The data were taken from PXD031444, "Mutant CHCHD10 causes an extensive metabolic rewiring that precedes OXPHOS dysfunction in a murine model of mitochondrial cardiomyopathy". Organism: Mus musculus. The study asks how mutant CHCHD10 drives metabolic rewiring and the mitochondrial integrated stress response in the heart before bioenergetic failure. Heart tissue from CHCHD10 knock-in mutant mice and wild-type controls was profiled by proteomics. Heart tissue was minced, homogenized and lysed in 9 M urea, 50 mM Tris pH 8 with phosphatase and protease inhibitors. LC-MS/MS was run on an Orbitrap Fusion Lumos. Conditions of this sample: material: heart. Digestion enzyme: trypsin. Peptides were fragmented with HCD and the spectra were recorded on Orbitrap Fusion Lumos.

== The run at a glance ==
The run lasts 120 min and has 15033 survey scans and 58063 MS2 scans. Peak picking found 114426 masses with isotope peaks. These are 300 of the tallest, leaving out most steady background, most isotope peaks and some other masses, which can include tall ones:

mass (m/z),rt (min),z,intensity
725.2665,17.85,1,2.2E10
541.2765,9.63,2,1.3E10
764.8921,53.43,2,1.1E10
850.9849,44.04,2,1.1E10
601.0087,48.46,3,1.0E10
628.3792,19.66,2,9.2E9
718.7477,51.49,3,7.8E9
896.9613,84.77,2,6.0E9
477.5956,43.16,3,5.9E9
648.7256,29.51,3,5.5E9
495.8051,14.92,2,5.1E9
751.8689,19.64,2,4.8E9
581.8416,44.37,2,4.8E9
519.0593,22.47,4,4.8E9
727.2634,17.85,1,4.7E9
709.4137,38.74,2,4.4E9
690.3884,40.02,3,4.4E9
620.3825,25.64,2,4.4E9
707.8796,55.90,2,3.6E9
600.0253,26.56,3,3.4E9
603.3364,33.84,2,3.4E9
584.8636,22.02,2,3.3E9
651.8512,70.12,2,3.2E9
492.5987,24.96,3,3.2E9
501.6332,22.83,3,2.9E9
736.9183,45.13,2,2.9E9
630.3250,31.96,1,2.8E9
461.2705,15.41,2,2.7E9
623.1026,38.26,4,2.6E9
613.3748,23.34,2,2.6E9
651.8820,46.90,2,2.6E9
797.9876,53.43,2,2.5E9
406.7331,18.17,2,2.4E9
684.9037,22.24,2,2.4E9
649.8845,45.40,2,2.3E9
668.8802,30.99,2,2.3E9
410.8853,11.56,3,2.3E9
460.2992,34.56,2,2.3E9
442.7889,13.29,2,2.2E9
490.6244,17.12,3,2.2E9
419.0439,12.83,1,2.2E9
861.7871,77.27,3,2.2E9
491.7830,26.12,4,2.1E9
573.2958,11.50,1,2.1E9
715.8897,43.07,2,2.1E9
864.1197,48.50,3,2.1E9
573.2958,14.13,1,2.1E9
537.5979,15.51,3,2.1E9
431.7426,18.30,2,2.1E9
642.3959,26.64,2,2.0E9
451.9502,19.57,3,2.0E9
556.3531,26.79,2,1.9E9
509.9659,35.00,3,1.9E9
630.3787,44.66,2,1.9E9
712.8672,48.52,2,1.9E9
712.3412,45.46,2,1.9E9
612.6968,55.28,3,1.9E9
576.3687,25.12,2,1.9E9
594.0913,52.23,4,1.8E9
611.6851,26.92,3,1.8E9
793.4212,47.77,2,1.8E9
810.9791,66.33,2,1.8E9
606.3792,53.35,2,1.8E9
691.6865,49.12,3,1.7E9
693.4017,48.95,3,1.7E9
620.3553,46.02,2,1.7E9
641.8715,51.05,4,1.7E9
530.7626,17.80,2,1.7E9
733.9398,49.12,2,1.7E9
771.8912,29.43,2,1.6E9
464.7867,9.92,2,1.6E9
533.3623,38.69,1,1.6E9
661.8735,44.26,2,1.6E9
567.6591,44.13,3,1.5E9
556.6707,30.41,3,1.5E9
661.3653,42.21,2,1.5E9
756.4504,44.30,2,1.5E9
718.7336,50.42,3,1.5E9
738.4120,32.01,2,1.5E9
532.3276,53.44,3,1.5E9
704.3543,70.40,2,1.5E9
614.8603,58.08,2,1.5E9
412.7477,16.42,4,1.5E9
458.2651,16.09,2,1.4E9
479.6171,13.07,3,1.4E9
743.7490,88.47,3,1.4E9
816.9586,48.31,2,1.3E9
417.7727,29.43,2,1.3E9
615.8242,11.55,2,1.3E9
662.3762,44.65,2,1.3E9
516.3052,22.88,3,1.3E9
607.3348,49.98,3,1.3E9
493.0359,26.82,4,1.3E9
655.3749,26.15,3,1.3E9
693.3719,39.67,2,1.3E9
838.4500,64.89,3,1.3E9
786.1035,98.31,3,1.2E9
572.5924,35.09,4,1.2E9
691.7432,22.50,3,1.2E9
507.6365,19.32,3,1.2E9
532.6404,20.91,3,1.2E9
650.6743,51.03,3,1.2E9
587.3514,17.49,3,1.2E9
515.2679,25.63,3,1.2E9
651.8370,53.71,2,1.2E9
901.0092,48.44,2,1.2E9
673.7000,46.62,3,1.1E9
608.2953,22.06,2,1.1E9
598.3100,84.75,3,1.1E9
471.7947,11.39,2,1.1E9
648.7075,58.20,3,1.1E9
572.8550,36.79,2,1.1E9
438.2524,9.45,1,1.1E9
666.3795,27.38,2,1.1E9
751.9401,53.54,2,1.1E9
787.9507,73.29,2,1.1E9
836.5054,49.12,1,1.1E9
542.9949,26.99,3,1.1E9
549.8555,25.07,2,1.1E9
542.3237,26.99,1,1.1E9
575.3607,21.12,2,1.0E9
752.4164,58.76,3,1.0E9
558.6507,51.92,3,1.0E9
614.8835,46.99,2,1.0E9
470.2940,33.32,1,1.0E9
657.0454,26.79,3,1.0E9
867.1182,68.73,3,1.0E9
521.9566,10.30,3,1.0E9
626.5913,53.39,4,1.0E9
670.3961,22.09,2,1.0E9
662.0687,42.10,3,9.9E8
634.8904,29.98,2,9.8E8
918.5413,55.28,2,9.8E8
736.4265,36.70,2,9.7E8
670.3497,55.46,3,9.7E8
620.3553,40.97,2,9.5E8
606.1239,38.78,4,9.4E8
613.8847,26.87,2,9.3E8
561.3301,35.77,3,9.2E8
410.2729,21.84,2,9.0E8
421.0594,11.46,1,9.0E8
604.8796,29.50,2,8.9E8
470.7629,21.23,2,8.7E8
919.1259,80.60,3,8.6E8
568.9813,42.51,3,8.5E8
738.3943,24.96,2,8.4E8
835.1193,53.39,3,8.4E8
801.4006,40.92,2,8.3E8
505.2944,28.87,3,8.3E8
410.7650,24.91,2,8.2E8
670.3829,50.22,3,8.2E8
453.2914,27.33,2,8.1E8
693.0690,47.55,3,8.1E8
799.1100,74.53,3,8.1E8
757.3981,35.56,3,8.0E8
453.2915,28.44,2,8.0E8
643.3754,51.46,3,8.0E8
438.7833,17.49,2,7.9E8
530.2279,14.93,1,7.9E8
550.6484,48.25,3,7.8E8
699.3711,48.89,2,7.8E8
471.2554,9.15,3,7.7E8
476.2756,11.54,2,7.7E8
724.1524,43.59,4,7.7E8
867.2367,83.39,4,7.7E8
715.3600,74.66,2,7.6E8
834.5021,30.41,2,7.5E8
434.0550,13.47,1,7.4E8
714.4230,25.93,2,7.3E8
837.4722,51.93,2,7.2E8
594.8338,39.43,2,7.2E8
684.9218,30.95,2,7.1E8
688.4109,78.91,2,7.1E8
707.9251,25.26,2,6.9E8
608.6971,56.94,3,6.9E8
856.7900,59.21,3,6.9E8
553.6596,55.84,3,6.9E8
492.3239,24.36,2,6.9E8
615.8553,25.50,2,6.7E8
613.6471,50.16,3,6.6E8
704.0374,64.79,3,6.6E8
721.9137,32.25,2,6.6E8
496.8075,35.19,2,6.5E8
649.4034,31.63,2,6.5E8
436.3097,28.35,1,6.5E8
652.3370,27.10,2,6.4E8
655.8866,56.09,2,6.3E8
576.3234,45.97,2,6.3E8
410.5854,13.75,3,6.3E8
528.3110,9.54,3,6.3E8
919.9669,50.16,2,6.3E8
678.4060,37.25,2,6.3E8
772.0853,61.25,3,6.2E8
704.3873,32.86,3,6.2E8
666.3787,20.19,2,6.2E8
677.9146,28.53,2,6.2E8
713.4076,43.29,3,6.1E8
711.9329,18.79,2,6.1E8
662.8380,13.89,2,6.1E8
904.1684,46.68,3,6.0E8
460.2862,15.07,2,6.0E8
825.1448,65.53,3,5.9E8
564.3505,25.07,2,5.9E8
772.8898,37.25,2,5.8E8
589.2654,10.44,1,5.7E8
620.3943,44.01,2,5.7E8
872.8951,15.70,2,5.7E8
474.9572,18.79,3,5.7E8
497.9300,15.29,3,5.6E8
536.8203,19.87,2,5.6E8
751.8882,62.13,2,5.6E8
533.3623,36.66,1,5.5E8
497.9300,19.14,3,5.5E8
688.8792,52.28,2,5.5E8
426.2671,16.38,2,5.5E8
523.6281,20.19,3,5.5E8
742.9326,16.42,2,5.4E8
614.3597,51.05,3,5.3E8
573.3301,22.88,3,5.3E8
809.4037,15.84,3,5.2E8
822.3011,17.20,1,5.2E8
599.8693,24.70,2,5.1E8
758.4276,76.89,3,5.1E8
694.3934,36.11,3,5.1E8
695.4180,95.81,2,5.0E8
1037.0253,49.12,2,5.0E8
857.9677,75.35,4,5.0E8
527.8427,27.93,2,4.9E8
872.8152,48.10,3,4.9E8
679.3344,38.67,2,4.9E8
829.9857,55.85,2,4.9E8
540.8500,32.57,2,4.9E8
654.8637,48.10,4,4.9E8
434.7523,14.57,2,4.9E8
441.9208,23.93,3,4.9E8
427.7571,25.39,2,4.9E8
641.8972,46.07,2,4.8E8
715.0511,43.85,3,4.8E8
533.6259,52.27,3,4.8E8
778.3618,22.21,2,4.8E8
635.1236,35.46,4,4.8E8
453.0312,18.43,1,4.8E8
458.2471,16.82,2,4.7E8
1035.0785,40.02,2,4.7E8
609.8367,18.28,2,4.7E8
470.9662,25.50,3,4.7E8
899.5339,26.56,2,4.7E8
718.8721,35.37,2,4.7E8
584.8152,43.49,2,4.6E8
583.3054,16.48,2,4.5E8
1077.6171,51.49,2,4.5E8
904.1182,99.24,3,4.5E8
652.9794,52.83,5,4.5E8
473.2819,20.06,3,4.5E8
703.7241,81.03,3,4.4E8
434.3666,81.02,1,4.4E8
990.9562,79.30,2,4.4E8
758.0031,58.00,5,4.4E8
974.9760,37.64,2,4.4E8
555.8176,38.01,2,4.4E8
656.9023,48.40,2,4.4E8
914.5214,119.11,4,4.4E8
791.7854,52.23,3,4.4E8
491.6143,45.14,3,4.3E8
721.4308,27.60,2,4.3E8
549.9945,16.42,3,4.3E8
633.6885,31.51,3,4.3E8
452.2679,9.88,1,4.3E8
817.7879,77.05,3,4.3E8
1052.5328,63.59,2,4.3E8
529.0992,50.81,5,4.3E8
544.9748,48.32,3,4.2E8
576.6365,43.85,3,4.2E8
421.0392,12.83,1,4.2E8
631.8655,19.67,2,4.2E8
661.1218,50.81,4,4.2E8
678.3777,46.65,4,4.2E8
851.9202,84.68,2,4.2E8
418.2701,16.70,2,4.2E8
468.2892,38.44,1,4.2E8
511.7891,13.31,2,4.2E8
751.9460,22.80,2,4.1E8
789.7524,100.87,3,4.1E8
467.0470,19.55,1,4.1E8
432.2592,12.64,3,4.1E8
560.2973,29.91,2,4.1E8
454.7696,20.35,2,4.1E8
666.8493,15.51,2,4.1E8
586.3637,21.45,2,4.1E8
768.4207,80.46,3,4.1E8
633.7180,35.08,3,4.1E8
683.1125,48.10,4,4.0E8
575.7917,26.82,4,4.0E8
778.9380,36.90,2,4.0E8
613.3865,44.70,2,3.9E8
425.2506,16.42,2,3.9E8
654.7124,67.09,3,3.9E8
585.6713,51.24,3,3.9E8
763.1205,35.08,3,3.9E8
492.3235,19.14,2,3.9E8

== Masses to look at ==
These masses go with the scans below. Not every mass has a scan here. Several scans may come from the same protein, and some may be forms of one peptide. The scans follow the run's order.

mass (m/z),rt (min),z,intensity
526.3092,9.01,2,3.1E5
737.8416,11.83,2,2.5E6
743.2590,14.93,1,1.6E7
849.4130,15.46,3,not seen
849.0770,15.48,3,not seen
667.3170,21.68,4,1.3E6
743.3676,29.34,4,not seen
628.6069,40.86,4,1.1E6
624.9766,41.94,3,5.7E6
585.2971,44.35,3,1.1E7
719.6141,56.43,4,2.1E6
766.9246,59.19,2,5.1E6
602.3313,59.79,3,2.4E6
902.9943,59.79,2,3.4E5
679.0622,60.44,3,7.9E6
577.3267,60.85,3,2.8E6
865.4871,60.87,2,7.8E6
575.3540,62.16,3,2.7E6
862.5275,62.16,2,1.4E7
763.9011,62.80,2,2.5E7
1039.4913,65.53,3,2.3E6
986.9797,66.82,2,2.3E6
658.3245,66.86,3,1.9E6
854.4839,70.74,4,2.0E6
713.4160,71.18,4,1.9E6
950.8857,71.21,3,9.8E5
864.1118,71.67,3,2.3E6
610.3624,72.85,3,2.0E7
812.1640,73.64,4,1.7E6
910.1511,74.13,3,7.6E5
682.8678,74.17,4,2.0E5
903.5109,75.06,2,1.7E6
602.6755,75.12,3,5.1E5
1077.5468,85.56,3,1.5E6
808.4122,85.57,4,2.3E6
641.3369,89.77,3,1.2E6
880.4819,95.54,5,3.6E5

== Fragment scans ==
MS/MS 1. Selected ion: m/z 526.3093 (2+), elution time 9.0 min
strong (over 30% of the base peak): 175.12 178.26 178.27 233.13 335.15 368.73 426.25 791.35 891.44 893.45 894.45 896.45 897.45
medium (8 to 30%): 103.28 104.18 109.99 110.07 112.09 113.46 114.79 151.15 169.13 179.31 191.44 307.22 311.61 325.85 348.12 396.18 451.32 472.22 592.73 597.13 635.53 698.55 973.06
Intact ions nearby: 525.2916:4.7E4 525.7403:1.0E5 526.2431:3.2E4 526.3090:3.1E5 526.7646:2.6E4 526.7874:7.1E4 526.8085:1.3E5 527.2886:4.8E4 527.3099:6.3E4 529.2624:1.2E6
Interpretation: none found

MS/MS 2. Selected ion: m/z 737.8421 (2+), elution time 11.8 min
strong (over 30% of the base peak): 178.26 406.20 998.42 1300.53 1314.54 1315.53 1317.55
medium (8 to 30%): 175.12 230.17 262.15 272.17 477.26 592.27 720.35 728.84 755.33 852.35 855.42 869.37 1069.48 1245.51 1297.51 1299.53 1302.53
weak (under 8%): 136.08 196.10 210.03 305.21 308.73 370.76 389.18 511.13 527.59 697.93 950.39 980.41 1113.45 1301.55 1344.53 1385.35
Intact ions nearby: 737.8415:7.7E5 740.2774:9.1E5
Interpretation: [TMTpro]-GDENYGEGSSR (prob. 0.99)
From: Aconitate hydratase, mitochondrial (Aco2, Q99KI0)
Explained peaks:
ion	m/z
imm(Y)	136.08
y1	175.12
y2	262.15
whole tag	305.21
y4-NH3	389.18
y4	406.20
b2	477.26
y6	592.27
b4	720.35
precursor-H2O(2+)	728.84
y7	755.33
y8-NH3	852.35
y8	869.37
y9-H2O	980.41
y9	998.42
b7	1069.48
y10	1113.45

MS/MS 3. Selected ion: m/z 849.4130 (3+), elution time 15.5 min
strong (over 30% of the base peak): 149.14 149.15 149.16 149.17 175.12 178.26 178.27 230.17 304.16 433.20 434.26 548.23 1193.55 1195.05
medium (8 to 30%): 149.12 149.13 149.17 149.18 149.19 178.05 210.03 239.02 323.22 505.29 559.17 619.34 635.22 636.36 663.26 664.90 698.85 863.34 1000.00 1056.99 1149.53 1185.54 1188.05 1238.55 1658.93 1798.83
Interpretation: [TMTpro]-EANQGTEDTK[TMTpro]AEDDEER selected as M+1 (prob. 0.99)
From: Kelch-like protein 40 (Klhl40, Q9D783)
Explained peaks:
ion	m/z
y1	175.12
y2	304.16
y3	433.20
b1	434.26
b2	505.29
y4	548.23
b3	619.34
y5	663.26
y9(2+)	698.85
y7	863.34
b8	1149.53
y13	1798.83

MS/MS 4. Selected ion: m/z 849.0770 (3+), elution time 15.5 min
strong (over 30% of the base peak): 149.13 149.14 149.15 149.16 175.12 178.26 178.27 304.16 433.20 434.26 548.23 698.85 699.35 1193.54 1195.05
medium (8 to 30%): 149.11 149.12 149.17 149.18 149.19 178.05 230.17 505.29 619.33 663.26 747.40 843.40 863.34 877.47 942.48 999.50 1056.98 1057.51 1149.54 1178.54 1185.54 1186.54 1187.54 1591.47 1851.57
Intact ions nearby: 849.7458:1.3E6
Interpretation: [TMTpro]-EANQGTEDTK[TMTpro]AEDDEER (prob. 0.99)
From: Kelch-like protein 40 (Klhl40, Q9D783)
Explained peaks:
ion	m/z
y1	175.12
y2	304.16
y3	433.20
b1	434.26
b2	505.29
y4	548.23
b3	619.33
y5	663.26
y9(2+)	698.85
y9(2+) iso1	699.35
b4	747.40
precursor-NH3(3+)	843.40
y7	863.34
b11(2+)	877.47
b13(2+)	999.50
b8	1149.54

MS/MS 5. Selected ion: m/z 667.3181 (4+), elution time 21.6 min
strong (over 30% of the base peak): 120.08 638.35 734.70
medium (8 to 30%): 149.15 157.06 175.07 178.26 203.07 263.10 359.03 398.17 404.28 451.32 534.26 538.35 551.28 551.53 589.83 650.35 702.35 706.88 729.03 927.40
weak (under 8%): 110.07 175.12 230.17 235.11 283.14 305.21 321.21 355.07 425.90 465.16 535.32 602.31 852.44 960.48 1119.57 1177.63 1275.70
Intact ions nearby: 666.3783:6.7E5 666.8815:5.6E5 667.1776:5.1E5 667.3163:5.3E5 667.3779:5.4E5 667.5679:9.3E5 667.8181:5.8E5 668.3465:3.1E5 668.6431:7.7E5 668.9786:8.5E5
Interpretation: SDFDPGQDTYQHPPK[TMTpro]DSSGQR (prob. 0.99)
From: Aconitate hydratase, mitochondrial (Aco2, Q99KI0)
Explained peaks:
ion	m/z
imm(H)	110.07
imm(F)	120.08
a2	175.07
y1	175.12
b2	203.07
internal DF-CO	235.11
internal DF	263.10
internal PGQ	283.14
whole tag	305.21
internal DPGQ	398.17
y9(3+)	425.90
b4	465.16
y5	534.26
y8(2+)	589.83
y13(3+)	602.31
y9(2+)	638.35
y16(3+)	702.35
y10(2+)	706.88
y17(3+)	734.70
y12(2+)	852.44
y14(2+)	960.48
y9	1275.70

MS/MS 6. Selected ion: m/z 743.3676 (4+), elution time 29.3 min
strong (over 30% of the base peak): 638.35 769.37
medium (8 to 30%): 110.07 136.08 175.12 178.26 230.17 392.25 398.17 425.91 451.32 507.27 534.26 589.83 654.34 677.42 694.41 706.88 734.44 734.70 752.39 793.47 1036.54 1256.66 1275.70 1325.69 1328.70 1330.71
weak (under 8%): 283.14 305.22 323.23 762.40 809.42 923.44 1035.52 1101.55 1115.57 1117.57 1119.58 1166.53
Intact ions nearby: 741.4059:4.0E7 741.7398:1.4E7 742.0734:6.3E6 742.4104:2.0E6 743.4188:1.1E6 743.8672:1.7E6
Against scan 5, the neutral mass is about 304.20 Da heavier. Shared peaks include scan 5's y1, y5, y8(2+), y9, y9(2+), y9(3+), y10(2+) and y17(3+). Shifted by that mass: that scan's b2 to 507.27, b4 to 769.37.
Interpretation: [TMTpro]-SDFDPGQDTYQHPPK[TMTpro]DSSGQR (prob. 0.99)
From: Aconitate hydratase, mitochondrial (Aco2, Q99KI0)
Explained peaks:
ion	m/z
imm(H)	110.07
imm(Y)	136.08
y1	175.12
internal PGQ	283.14
whole tag	305.22
b1	392.25
internal DPGQ	398.17
y9(3+)	425.91
b2	507.27
y5	534.26
y8(2+)	589.83
y9(2+)	638.35
b3	654.34
y10(2+)	706.88
y17(3+)	734.70
y11-NH3(2+)	762.40
b4	769.37
b6	923.44
y17(2+)	1101.55
b8	1166.53
y9	1275.70

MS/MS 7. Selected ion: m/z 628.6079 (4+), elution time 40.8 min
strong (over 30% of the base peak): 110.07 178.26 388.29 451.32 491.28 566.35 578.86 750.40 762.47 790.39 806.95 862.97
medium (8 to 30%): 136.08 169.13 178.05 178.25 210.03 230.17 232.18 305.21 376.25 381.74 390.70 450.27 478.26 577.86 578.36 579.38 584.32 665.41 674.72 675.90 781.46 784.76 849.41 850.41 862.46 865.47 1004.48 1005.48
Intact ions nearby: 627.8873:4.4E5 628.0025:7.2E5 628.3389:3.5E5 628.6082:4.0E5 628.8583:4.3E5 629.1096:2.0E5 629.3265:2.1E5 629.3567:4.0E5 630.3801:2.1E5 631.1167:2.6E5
Interpretation: [TMTpro]-ADPSDYNK[TMTpro]IHPVDK[TMTpro] (prob. 0.99)
From: Aconitate hydratase, mitochondrial (Aco2, Q99KI0)
Explained peaks:
ion	m/z
imm(H)	110.07
imm(Y)	136.08
whole tag	305.21
b1	376.25
y4(2+)	381.74
y5(2+)	450.27
y1	451.32
b2	491.28
y2	566.35
y3	665.41
b8(2+)	750.40
y4	762.47
b5	790.39
b9(2+)	806.95

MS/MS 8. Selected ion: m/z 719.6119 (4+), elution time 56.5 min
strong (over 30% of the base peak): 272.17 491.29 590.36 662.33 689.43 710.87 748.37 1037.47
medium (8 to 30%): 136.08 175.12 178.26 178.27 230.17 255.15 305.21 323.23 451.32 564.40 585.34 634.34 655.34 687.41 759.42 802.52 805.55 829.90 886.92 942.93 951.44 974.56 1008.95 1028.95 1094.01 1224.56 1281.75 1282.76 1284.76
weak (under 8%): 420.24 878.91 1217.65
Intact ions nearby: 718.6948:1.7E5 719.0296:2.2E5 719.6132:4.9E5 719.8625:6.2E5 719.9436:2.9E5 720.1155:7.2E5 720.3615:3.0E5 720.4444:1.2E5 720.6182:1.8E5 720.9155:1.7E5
Interpretation: [TMTpro]-WVVIGDENYGEGSSREHAALEPR (prob. 0.99)
From: Aconitate hydratase, mitochondrial (Aco2, Q99KI0)
Explained peaks:
ion	m/z
imm(Y)	136.08
y1	175.12
y2-NH3	255.15
y2	272.17
whole tag	305.21
b1	491.29
y5	585.34
b2	590.36
y12(2+)	655.34
b3	689.43
y14(2+)	748.37
b4	802.52
y15(2+)	829.90
y16(2+)	886.92
y17-NH3(2+)	942.93
y17(2+)	951.44
b6	974.56
y18(2+)	1008.95
y19-NH3(2+)	1028.95
y19(2+)	1037.47
y20(2+)	1094.01
b8	1217.65

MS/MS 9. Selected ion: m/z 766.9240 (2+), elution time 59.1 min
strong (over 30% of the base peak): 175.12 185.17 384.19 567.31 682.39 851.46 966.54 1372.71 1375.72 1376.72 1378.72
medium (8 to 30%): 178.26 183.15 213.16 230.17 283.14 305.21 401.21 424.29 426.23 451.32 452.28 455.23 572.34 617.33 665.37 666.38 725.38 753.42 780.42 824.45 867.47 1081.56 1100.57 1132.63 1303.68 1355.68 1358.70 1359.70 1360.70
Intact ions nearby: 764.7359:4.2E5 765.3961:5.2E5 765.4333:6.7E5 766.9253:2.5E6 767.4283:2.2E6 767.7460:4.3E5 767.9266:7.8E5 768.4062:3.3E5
Interpretation: [TMTpro]-FDVNAPLAPER (prob. 0.99)
From: Ankyrin repeat and SOCS box protein 2 (Asb2, Q8K0L0)
Explained peaks:
ion	m/z
y1	175.12
internal NAP	283.14
whole tag	305.21
y3-NH3	384.19
y3	401.21
a1	424.29
b1	452.28
y4-NH3	455.23
b2	567.31
y6-NH3	665.37
b3	666.38
y6	682.39
y7	753.42
b4	780.42
b5	851.46
y8	867.47
y9	966.54
y10	1081.56
b8	1132.63

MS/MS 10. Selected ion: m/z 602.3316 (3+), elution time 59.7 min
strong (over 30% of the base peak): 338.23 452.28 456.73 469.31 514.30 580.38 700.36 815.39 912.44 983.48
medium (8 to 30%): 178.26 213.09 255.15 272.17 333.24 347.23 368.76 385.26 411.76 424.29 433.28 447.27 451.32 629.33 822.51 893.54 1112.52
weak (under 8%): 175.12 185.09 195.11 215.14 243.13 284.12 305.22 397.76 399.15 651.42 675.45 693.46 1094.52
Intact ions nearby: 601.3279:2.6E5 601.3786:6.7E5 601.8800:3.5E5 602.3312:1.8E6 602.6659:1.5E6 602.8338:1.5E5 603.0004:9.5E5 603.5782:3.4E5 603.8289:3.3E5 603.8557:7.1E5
Interpretation: FK[TMTpro]LEAPDADELPR (prob. 0.99)
From: Aconitate hydratase, mitochondrial (Aco2, Q99KI0)
Explained peaks:
ion	m/z
y1	175.12
internal PD-CO	185.09
internal PD	213.09
internal LE-CO	215.14
internal LE	243.13
y2-NH3	255.15
y2	272.17
internal APD	284.12
whole tag	305.22
b3-H2O(2+)	338.23
b3(2+)	347.23
y3	385.26
internal PDAD	399.15
b4(2+)	411.76
b5(2+)	447.27
y8(2+)	456.73
y4	514.30
b2	580.38
y5	629.33
b3-H2O	675.45
b3	693.46
y6	700.36
y7	815.39
b4	822.51
b5	893.54
y8	912.44
y9	983.48
y10-H2O	1094.52
y10	1112.52

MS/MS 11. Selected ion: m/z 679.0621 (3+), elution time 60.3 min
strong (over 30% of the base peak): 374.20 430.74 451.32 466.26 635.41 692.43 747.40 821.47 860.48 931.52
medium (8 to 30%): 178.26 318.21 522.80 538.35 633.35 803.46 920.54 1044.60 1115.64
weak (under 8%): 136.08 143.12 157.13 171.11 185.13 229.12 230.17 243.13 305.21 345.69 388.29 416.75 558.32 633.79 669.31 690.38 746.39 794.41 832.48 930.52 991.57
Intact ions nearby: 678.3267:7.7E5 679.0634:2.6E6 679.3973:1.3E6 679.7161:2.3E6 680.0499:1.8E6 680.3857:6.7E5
Interpretation: [TMTpro]-EAGAGGLAIAVEGPSK[TMTpro] (prob. 0.99)
From: Filamin-A (Flna, Q8BTM8)
Explained peaks:
ion	m/z
internal GL-CO	143.12
internal LA-CO	157.13
internal GL	171.11
internal LA	185.13
internal VE	229.12
whole tag	305.21
y3(2+)	318.21
y1	451.32
y2	538.35
b4	633.35
y3	635.41
b5	690.38
y4	692.43
b6	747.40
y5-H2O	803.46
y5	821.47
a7	832.48
b7	860.48
y6	920.54
b8	931.52
y7	991.57
b9	1044.60
b10	1115.64

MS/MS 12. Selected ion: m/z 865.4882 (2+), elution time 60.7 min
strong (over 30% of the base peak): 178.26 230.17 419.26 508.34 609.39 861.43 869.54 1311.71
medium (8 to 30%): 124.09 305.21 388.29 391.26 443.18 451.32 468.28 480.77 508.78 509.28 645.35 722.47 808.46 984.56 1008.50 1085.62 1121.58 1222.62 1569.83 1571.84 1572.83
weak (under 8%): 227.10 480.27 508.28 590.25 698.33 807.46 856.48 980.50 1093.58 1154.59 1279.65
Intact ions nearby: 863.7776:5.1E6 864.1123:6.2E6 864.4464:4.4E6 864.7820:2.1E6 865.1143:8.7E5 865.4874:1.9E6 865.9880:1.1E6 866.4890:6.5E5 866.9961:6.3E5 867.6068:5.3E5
Interpretation: [TMTpro]-NPETDFLTGK[TMTpro] (prob. 0.99)
From: Aconitate hydratase, mitochondrial (Aco2, Q99KI0)
Explained peaks:
ion	m/z
internal PE	227.10
whole tag	305.21
a1	391.26
b1	419.26
internal PETD	443.18
y1	451.32
y2	508.34
internal PETDF	590.25
y3	609.39
b3	645.35
y4	722.47
precursor-H2O(2+)	856.48
b5	861.43
y5	869.54
a6	980.50
y6	984.56
b6	1008.50
y7	1085.62
a7	1093.58
b7	1121.58
b8	1222.62
b9	1279.65
y9	1311.71

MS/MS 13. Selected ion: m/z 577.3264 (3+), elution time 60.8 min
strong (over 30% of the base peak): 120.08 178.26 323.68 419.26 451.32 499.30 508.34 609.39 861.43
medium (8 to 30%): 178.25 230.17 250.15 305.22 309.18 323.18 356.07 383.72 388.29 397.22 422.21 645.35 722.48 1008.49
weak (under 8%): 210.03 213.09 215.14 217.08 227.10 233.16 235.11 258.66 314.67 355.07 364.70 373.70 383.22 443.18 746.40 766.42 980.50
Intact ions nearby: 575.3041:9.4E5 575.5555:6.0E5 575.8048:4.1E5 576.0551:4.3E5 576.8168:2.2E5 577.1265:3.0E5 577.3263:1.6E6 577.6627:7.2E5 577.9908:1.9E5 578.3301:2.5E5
Same neutral mass as scan 12, at another charge and at about the same time. Recurring here: scan 12's b1, b3, b5, b6, y1, y2, y3 and y4.
Interpretation: [TMTpro]-NPETDFLTGK[TMTpro] (prob. 0.99)
From: Aconitate hydratase, mitochondrial (Aco2, Q99KI0)
Explained peaks:
ion	m/z
imm(F)	120.08
internal LT	215.14
internal TD	217.08
internal PE	227.10
whole tag	305.22
b1	419.26
internal PETD	443.18
y1	451.32
y2	508.34
y3	609.39
b3	645.35
y4	722.48
b4	746.40
b5	861.43
a6	980.50
b6	1008.49

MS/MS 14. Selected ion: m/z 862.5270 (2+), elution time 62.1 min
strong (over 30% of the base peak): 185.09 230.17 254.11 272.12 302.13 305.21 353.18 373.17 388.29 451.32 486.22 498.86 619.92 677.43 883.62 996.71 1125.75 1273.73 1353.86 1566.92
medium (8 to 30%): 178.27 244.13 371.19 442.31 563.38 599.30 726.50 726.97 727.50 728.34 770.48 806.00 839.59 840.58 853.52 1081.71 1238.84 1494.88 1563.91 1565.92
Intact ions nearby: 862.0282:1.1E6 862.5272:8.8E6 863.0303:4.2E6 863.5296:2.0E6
Interpretation: [Acetyl]-AASVDLELK[TMTpro]K[TMTpro] (prob. 0.99)
From: Prefoldin subunit 1 (Pfdn1, Q9CWM4)
Explained peaks:
ion	m/z
b2	185.09
a3	244.13
b3-H2O	254.11
b3	272.12
internal SVD	302.13
whole tag	305.21
b4-H2O	353.18
b4	371.19
internal ASVD	373.17
y1	451.32
b5	486.22
b6	599.30
y5(2+)	619.92
y6(2+)	677.43
y7(2+)	726.97
b7	728.34
y8(2+)	770.48
y9(2+)	806.00
precursor-H2O(2+)	853.52
y2	883.62
y3	996.71
y4	1125.75
y5	1238.84
b9	1273.73
y6	1353.86

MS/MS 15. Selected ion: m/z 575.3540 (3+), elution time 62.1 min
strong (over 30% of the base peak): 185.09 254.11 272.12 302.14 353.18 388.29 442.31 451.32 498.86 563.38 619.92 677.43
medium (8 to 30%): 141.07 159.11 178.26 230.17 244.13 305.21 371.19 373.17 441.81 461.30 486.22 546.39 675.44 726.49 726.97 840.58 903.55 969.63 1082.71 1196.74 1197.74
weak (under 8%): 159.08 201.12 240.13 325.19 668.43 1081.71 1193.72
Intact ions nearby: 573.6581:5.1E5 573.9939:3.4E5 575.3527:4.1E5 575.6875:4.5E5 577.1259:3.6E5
Same neutral mass as scan 14, in a different charge state and at about the same time. Shared peaks include that scan's b2, b3, b4, b5, y1, y5(2+), y6(2+) and y7(2+).
Interpretation: [Acetyl]-AASVDLELK[TMTpro]K[TMTpro] (prob. 0.99)
From: Prefoldin subunit 1 (Pfdn1, Q9CWM4)
Explained peaks:
ion	m/z
internal AS-H2O	141.07
internal AS	159.08
b2	185.09
a3	244.13
b3-H2O	254.11
b3	272.12
internal SVD	302.14
whole tag	305.21
b4-H2O	353.18
b4	371.19
internal ASVD	373.17
y2(2+)	442.31
y1	451.32
b5	486.22
y3(2+)	498.86
internal LK[TMTpro]	546.39
y4(2+)	563.38
y5(2+)	619.92
y6-H2O(2+)	668.43
internal ELK[TMTpro]	675.44
y6(2+)	677.43
y7(2+)	726.97

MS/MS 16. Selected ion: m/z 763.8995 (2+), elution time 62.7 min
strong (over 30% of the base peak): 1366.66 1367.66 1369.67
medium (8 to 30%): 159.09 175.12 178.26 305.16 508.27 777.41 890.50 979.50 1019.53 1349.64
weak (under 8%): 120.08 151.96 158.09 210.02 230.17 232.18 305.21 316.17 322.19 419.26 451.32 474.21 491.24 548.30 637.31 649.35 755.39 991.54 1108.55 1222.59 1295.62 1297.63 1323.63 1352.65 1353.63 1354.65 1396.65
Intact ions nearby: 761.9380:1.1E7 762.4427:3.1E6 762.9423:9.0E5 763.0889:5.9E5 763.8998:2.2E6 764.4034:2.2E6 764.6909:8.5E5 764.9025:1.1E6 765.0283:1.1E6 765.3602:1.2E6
Interpretation: [TMTpro]-NETQIEWFR (prob. 0.99)
From: Aconitate hydratase, mitochondrial (Aco2, Q99KI0)
Explained peaks:
ion	m/z
imm(F)	120.08
y1-NH3	158.09
imm(W)	159.09
y1	175.12
y2-NH3	305.16
whole tag	305.21
y2	322.19
b1	419.26
y3-NH3	491.24
y3	508.27
b2	548.30
y4	637.31
b3	649.35
precursor-NH3(2+)	755.39
b4	777.41
b5	890.50
y7	979.50
a6	991.54
b6	1019.53
y8	1108.55

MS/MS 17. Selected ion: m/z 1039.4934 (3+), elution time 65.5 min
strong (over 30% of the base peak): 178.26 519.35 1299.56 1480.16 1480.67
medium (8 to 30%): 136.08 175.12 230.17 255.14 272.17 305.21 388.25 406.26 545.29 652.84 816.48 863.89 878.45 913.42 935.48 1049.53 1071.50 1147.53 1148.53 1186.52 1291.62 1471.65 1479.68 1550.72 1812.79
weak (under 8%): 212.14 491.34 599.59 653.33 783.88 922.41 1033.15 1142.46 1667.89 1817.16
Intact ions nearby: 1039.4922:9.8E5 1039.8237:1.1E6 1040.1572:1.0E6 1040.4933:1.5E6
Interpretation: [TMTpro]-TIPEAC[Carbamidomethyl]RGDMMC[Carbamidomethyl]VNQNGGYLC[Carbamidomethyl]IPR (prob. 0.99)
From: Fibulin-5 (Fbln5, Q9WVH9)
Explained peaks:
ion	m/z
imm(Y)	136.08
y1	175.12
y2-NH3	255.14
y2	272.17
whole tag	305.21
b1	406.26
a2	491.34
b2	519.35
y4	545.29
b9(2+)	652.84
b11(2+)	783.88
b5	816.48
b12(2+)	863.89
y7	878.45
b13(2+)	913.42
y8	935.48
y9	1049.53
b18(2+)	1148.53
y20(2+)	1186.52
y11	1291.62
y22(2+)	1299.56
y13	1550.72
y15	1812.79

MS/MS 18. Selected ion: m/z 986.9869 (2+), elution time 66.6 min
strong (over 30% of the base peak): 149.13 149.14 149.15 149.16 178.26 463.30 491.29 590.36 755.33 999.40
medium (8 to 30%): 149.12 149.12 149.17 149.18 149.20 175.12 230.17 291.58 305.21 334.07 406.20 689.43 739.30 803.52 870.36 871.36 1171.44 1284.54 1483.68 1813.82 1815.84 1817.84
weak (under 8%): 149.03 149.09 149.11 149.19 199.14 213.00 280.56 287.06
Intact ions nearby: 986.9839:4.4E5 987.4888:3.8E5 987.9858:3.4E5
Relative to scan 2, this peptide measures about 498.29 Da heavier. The peaks in common include scan 2's y1, y4 and y7.
Interpretation: [TMTpro]-WVVIGDEN[Deamidated]YGEGSSR (prob. 0.99)
From: Aconitate hydratase, mitochondrial (Aco2, Q99KI0)
Explained peaks:
ion	m/z
y1	175.12
internal VV	199.14
whole tag	305.21
y4	406.20
a1	463.30
b1	491.29
b2	590.36
b3	689.43
y7	755.33
y8	870.36
y9	999.40
y11	1171.44
y12	1284.54

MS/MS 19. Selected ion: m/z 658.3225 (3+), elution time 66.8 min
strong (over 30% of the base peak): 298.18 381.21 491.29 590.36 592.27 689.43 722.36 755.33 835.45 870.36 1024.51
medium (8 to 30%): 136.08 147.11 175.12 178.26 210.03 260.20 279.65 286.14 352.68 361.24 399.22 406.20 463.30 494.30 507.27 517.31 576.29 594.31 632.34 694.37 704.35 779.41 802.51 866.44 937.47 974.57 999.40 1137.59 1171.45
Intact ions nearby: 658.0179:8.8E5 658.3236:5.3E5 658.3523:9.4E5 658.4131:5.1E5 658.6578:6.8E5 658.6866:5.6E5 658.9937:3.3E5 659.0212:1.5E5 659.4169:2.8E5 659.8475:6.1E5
The same neutral mass as scan 18, at another charge and at about the same time. The peaks in common include scan 18's b2, b3, y1, y4, y7, y8, y9 and y11.
Interpretation: [TMTpro]-WVVIGDEN[Deamidated]YGEGSSR (prob. 0.99)
From: Aconitate hydratase, mitochondrial (Aco2, Q99KI0)
Explained peaks:
ion	m/z
imm(Y)	136.08
y1	175.12
internal IGD	286.14
y4	406.20
a1	463.30
b1	491.29
b2	590.36
y6	592.27
b3	689.43
y7	755.33
b4	802.51
y8	870.36
b6	974.57
y9	999.40
y11	1171.45

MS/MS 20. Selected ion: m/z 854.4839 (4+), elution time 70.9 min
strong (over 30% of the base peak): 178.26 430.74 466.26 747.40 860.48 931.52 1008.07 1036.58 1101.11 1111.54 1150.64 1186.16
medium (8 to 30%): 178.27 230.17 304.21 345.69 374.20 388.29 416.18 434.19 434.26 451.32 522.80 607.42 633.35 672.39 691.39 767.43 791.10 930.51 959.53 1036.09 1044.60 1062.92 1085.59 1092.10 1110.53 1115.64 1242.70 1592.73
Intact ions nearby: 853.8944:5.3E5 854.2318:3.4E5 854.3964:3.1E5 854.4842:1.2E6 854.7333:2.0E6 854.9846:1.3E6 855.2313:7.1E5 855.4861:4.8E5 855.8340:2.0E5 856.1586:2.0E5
Against scan 11, this peptide measures about 1379.74 Da heavier. The peaks in common include scan 11's b4, b6, b7, b8, b9, b10 and y1. Moved by the same mass, divided by the ion's charge: scan 11's y3(2+) to 1008.07 (y12(2+) here).
Interpretation: [TMTpro]-EAGAGGLAIAVEGPSK[TMTpro]AEISFEDRK[TMTpro] (prob. 0.99)
From: Filamin-A (Flna, Q8BTM8)
Explained peaks:
ion	m/z
y2(2+)	304.21
b1	434.26
y1	451.32
y2	607.42
b4	633.35
y12(3+)	672.39
y13(3+)	691.39
b6	747.40
y15(3+)	767.43
y16(3+)	791.10
b7	860.48
b8	931.52
y12(2+)	1008.07
b17-NH3(2+)	1036.09
y13(2+)	1036.58
b9	1044.60
y6	1085.59
y14-H2O(2+)	1092.10
y14(2+)	1101.11
b10	1115.64
y15(2+)	1150.64
y16(2+)	1186.16
y17(2+)	1242.70

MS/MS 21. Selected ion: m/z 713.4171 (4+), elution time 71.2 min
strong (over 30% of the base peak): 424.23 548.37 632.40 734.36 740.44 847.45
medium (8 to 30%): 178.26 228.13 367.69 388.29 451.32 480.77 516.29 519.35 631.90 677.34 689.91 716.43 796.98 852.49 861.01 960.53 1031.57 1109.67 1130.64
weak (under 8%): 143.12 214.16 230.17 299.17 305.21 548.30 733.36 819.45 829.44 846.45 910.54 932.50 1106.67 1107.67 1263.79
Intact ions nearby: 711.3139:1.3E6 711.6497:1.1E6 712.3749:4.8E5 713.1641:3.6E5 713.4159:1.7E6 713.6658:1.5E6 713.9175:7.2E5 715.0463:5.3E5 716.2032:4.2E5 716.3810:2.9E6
Interpretation: [TMTpro]-DAGEGLLAVQITDPEGK[TMTpro]PK[TMTpro] (prob. 0.99)
From: Filamin-A (Flna, Q8BTM8)
Explained peaks:
ion	m/z
internal VQ	228.13
internal AVQ	299.17
whole tag	305.21
y1	451.32
y4(2+)	519.35
b3	548.30
y2	548.37
y6(2+)	632.40
b4	677.34
y7(2+)	689.91
internal PEGK[TMTpro]	716.43
b5	734.36
y8(2+)	740.44
y9(2+)	796.98
a6	819.45
b6-H2O	829.44
b6	847.45
y10-NH3(2+)	852.49
y10(2+)	861.01
y11(2+)	910.54
b7	960.53
b8	1031.57
b9	1130.64
y6	1263.79

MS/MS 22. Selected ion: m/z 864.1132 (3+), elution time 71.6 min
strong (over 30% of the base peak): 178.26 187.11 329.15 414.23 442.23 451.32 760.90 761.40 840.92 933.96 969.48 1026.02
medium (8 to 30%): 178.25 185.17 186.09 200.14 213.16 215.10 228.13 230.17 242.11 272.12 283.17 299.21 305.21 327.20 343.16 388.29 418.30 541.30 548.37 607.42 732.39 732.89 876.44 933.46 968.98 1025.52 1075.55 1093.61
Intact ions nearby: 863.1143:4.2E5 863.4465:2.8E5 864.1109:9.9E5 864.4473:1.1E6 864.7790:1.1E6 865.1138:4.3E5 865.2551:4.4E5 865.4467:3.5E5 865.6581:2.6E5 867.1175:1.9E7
Interpretation: DVGGIVLANAC[Carbamidomethyl]GPC[Carbamidomethyl]IGQWDRK[TMTpro] (prob. 0.99)
From: Aconitate hydratase, mitochondrial (Aco2, Q99KI0)
Explained peaks:
ion	m/z
internal IV-CO	185.17
internal AN	186.09
a2	187.11
internal IV	213.16
b2	215.10
internal GGI	228.13
b3	272.12
whole tag	305.21
internal VGGI	327.20
b4	329.15
a5	414.23
b5	442.23
y1	451.32
b6	541.30
y2	607.42
y9(2+)	732.39
y9(2+) iso1	732.89
y10(2+)	760.90
y10(2+) iso1	761.40
y11(2+)	840.92
y12(2+)	876.44
y13(2+)	933.46
y13(2+) iso1	933.96
y14(2+)	968.98
y14(2+) iso1	969.48
y15(2+)	1025.52
y6	1093.61

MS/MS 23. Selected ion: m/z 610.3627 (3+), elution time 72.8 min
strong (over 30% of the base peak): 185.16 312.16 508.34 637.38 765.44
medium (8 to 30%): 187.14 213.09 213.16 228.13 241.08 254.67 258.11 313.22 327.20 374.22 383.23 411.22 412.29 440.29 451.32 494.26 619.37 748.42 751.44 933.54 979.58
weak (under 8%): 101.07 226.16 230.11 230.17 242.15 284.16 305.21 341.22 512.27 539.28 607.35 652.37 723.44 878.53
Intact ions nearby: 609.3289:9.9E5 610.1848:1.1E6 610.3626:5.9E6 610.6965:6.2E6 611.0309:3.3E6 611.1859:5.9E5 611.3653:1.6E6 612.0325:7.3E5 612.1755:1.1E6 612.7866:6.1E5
Interpretation: [TMTpro]-VTLM[Oxidation]LLDQSGK[TMTpro] (prob. 0.95)
From: TNF receptor-associated factor 5 (Traf5, P70191)
Explained peaks:
ion	m/z
imm(Q)	101.07
y1(2+)	226.16
y2(2+)	254.67
whole tag	305.21
y5-NH3(2+)	411.22
y1	451.32
y2	508.34
b4	765.44
b5	878.53
y6-H2O	933.54

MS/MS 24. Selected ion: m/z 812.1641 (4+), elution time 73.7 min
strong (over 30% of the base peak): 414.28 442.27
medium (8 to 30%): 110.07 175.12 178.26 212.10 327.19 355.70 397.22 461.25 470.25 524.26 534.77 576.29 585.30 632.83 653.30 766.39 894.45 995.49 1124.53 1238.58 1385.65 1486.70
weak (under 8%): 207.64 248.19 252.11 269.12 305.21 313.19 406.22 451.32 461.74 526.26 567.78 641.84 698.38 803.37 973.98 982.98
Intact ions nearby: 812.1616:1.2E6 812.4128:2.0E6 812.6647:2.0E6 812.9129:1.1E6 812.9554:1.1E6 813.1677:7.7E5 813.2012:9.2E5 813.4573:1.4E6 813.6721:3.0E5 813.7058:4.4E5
Interpretation: [TMTpro]-HPNGTQETILLNHTFNETQIEW[Oxidation]FR (prob. 0.75); alternatively something unlisted (prob. 0.25)
From: Aconitate hydratase, mitochondrial (Aco2, Q99KI0), if the peptide is right
Explained peaks:
ion	m/z
imm(H)	110.07
y1	175.12
internal PN	212.10
internal NH	252.11
internal PNG	269.12
whole tag	305.21
b3(2+)	327.19
b4(2+)	355.70
b5-H2O(2+)	397.22
b5(2+)	406.22
a1	414.28
b1	442.27
b6-H2O(2+)	461.25
b6-NH3(2+)	461.74
b6(2+)	470.25
y3	524.26
b7-NH3(2+)	526.26
b7(2+)	534.77
b8-H2O(2+)	576.29
b8(2+)	585.30
b9-H2O(2+)	632.83
b9(2+)	641.84
y4	653.30
b10(2+)	698.38
y5	766.39
y12-H2O(2+)	803.37
y6	894.45
y15-NH3(2+)	973.98
y7	995.49
y8	1124.53
y9	1238.58
y10	1385.65
y11	1486.70

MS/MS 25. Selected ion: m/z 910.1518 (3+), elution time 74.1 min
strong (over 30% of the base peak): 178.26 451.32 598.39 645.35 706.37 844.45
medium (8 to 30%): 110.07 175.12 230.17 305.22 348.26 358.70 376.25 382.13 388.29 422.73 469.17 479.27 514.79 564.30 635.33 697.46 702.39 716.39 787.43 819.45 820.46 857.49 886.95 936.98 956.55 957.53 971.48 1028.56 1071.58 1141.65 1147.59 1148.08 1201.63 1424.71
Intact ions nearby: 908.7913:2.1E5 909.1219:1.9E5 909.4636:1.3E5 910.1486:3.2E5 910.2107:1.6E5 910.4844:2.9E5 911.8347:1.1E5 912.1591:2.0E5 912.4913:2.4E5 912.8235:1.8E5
Interpretation: [TMTpro]-AGPDAAGIALYSHEDVC[Carbamidomethyl]VFK[TMTpro] (prob. 0.99)
From: Histone-arginine methyltransferase CARM1 (Carm1, Q9WVG6)
Explained peaks:
ion	m/z
imm(H)	110.07
whole tag	305.22
a1	348.26
b1	376.25
internal HED	382.13
y1	451.32
internal SHED	469.17
y2	598.39
b4	645.35
y3	697.46
b5	716.39
b6	787.43
b7	844.45
y4	857.49
b15(2+)	886.95
y5	956.55
b8	957.53
b9	1028.56
y6	1071.58
b10	1141.65
y9	1424.71

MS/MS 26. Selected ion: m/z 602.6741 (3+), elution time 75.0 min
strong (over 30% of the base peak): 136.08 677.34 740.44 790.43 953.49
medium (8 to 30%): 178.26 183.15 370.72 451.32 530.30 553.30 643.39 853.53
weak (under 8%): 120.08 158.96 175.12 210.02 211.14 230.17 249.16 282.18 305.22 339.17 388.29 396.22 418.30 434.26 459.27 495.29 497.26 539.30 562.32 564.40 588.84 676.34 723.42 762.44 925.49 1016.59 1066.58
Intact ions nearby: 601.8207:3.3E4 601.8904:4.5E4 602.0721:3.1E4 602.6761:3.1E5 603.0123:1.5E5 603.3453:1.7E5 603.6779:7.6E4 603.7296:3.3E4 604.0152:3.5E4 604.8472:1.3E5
Interpretation: [TMTpro]-EQDIYLPIANVAR (prob. 0.99)
From: Nuclear transcription factor Y subunit beta (Nfyb, P63139)
Explained peaks:
ion	m/z
imm(Y)	136.08
y1	175.12
internal LP-CO	183.15
internal LP	211.14
internal PIA	282.18
whole tag	305.22
y7(2+)	370.72
internal PIAN	396.22
b1	434.26
y4	459.27
internal PIANV	495.29
y5	530.30
b2	562.32
y6	643.39
b3	677.34
y7-NH3	723.42
y7	740.44
a4	762.44
b4	790.43
y8	853.53
a5	925.49
b5	953.49
y9	1016.59
b6	1066.58

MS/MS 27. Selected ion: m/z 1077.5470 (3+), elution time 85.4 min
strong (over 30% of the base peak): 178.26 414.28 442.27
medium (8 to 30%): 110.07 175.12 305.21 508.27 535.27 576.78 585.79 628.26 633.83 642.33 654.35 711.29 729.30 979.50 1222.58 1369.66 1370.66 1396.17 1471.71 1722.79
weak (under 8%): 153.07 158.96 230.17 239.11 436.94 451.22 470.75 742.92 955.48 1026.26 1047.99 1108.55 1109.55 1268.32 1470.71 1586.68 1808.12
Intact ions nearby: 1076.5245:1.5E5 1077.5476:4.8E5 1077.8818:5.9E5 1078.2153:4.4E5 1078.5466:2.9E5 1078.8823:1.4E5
Relative to scan 16, this peptide measures about 1703.83 Da heavier. The peaks in common include scan 16's y1, y3, y7 and y8.
Interpretation: [TMTpro]-HPN[Deamidated]GTQETILLNHTFNETQIEWFR (prob. 0.98)
From: Aconitate hydratase, mitochondrial (Aco2, Q99KI0)
Explained peaks:
ion	m/z
imm(H)	110.07
y1	175.12
internal HT	239.11
whole tag	305.21
a1	414.28
b1	442.27
b6(2+)	470.75
y3	508.27
b7(2+)	535.27
b8-H2O(2+)	576.78
b8(2+)	585.79
internal PN[Deamidated]GTQE	628.26
b9-NH3(2+)	633.83
b9(2+)	642.33
b3	654.35
y7	979.50
y8	1108.55
y8 iso1	1109.55
y9	1222.58
y10	1369.66
y10 iso1	1370.66
y11	1470.71

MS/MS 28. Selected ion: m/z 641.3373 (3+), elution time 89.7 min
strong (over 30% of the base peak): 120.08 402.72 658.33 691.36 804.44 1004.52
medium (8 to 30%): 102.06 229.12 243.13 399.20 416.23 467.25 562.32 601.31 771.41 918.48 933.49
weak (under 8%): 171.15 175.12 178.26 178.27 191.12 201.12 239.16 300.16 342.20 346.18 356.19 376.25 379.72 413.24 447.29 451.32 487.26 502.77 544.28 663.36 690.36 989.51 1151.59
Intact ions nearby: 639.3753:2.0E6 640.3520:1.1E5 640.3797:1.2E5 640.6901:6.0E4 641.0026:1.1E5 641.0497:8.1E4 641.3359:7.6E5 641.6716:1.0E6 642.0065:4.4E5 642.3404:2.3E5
Interpretation: [TMTpro]-AADELEAFLGGGAPGSR (prob. 0.99)
From: Rab-like protein 6 (Rabl6, Q5U3K5)
Explained peaks:
ion	m/z
imm(E)	102.06
imm(F)	120.08
y1	175.12
internal EL	243.13
b1	376.25
y4-NH3	399.20
y4	416.23
b2	447.29
y5	487.26
y6	544.28
b3	562.32
y7	601.31
y8	658.33
a4	663.36
b4	691.36
y9	771.41
b5	804.44
y10	918.48
b6	933.49
y11	989.51
b7	1004.52
b8	1151.59

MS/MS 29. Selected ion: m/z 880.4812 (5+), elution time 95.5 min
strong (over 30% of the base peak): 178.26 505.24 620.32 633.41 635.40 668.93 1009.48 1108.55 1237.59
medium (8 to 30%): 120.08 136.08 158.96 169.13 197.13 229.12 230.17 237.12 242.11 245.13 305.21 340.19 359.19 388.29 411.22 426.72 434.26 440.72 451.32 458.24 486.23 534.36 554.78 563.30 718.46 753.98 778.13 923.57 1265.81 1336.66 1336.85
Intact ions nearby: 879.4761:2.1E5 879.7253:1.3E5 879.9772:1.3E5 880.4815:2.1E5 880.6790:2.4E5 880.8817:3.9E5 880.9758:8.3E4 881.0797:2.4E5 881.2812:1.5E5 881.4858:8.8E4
Interpretation: [TMTpro]-EEGPYEVEVTYDGVPVPGSPFPLEAVAPTK[TMTpro]PSK[TMTpro] (prob. 0.90)
From: Filamin-A (Flna, Q8BTM8)
Explained peaks:
ion	m/z
imm(F)	120.08
imm(Y)	136.08
internal VP-CO	169.13
internal VP	197.13
internal EV	229.12
internal PGS	242.11
internal PF	245.13
whole tag	305.21
internal PLE	340.19
internal PLEA	411.22
b1	434.26
y1	451.32
internal PGSPF	486.23
y4(2+)	534.36
b2	563.30
b3	620.32
y6(2+)	633.41
y3	635.40
y7(2+)	668.93
y8(2+)	718.46
y9(2+)	753.98
y12(2+)	923.57
b6	1009.48
b7	1108.55
b8	1237.59
y6	1265.81
b9	1336.66
y7	1336.85

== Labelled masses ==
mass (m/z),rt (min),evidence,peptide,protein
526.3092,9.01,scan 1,not assigned,-
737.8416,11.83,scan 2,[TMTpro]-GDENYGEGSSR,Aco2
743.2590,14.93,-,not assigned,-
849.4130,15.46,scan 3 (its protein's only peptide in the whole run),[TMTpro]-EANQGTEDTK[TMTpro]AEDDEER selected as M+1,Klhl40 (rests on one peptide)
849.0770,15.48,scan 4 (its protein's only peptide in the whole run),[TMTpro]-EANQGTEDTK[TMTpro]AEDDEER,Klhl40 (rests on one peptide)
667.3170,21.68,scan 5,SDFDPGQDTYQHPPK[TMTpro]DSSGQR,Aco2
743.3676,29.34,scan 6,[TMTpro]-SDFDPGQDTYQHPPK[TMTpro]DSSGQR,Aco2
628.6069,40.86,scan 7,[TMTpro]-ADPSDYNK[TMTpro]IHPVDK[TMTpro],Aco2
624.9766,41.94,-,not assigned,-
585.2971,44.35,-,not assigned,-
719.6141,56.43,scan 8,[TMTpro]-WVVIGDENYGEGSSREHAALEPR,Aco2
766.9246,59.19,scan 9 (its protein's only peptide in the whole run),[TMTpro]-FDVNAPLAPER,Asb2 (rests on one peptide)
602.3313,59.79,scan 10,FK[TMTpro]LEAPDADELPR,Aco2
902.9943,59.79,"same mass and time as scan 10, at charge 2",FK[TMTpro]LEAPDADELPR,Aco2
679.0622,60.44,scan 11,[TMTpro]-EAGAGGLAIAVEGPSK[TMTpro],Flna
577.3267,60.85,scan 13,[TMTpro]-NPETDFLTGK[TMTpro],Aco2
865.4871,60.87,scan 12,[TMTpro]-NPETDFLTGK[TMTpro],Aco2
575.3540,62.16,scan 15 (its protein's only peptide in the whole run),[Acetyl]-AASVDLELK[TMTpro]K[TMTpro],Pfdn1 (rests on one peptide)
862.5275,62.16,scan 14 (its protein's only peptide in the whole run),[Acetyl]-AASVDLELK[TMTpro]K[TMTpro],Pfdn1 (rests on one peptide)
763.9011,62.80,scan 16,[TMTpro]-NETQIEWFR,Aco2
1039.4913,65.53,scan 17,[TMTpro]-TIPEAC[Carbamidomethyl]RGDMMC[Carbamidomethyl]VNQNGGYLC[Carbamidomethyl]IPR,Fbln5
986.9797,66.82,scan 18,[TMTpro]-WVVIGDEN[Deamidated]YGEGSSR,Aco2
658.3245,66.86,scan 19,[TMTpro]-WVVIGDEN[Deamidated]YGEGSSR,Aco2
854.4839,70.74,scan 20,[TMTpro]-EAGAGGLAIAVEGPSK[TMTpro]AEISFEDRK[TMTpro],Flna
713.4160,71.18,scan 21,[TMTpro]-DAGEGLLAVQITDPEGK[TMTpro]PK[TMTpro],Flna
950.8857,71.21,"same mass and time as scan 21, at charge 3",[TMTpro]-DAGEGLLAVQITDPEGK[TMTpro]PK[TMTpro],Flna
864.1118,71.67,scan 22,DVGGIVLANAC[Carbamidomethyl]GPC[Carbamidomethyl]IGQWDRK[TMTpro],Aco2
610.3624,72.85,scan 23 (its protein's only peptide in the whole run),[TMTpro]-VTLM[Oxidation]LLDQSGK[TMTpro],Traf5 (rests on one peptide)
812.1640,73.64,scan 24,[TMTpro]-HPNGTQETILLNHTFNETQIEW[Oxidation]FR (uncertain),"Aco2, if the peptide is right"
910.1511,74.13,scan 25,[TMTpro]-AGPDAAGIALYSHEDVC[Carbamidomethyl]VFK[TMTpro],Carm1
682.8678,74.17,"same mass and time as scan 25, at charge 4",[TMTpro]-AGPDAAGIALYSHEDVC[Carbamidomethyl]VFK[TMTpro],Carm1
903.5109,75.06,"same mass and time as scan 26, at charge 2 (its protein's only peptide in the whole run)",[TMTpro]-EQDIYLPIANVAR,Nfyb (rests on one peptide)
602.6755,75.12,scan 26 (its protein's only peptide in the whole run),[TMTpro]-EQDIYLPIANVAR,Nfyb (rests on one peptide)
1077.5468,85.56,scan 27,[TMTpro]-HPN[Deamidated]GTQETILLNHTFNETQIEWFR,Aco2
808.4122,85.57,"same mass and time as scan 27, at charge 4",[TMTpro]-HPN[Deamidated]GTQETILLNHTFNETQIEWFR,Aco2
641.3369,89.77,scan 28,[TMTpro]-AADELEAFLGGGAPGSR,Rabl6
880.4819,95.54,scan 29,[TMTpro]-EEGPYEVEVTYDGVPVPGSPFPLEAVAPTK[TMTpro]PSK[TMTpro],Flna

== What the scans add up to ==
- Scans 2, 5, 6, 7, 8, 10, 12, 13, 16, 18, 19, 22 and 27: 10 peptides of Aconitate hydratase, mitochondrial (Aco2, Q99KI0). These scans cover residues 438-458, 508-517, 522-555, 657-679, 710-723 and 744-767 of its 780 residues. Scan 24 may belong here too.
- Scans 11, 20, 21 and 29: 4 peptides of Filamin-A (Flna, Q8BTM8). These scans cover residues 1037-1069, 1574-1592 and 2265-2289 of its 2647 residues.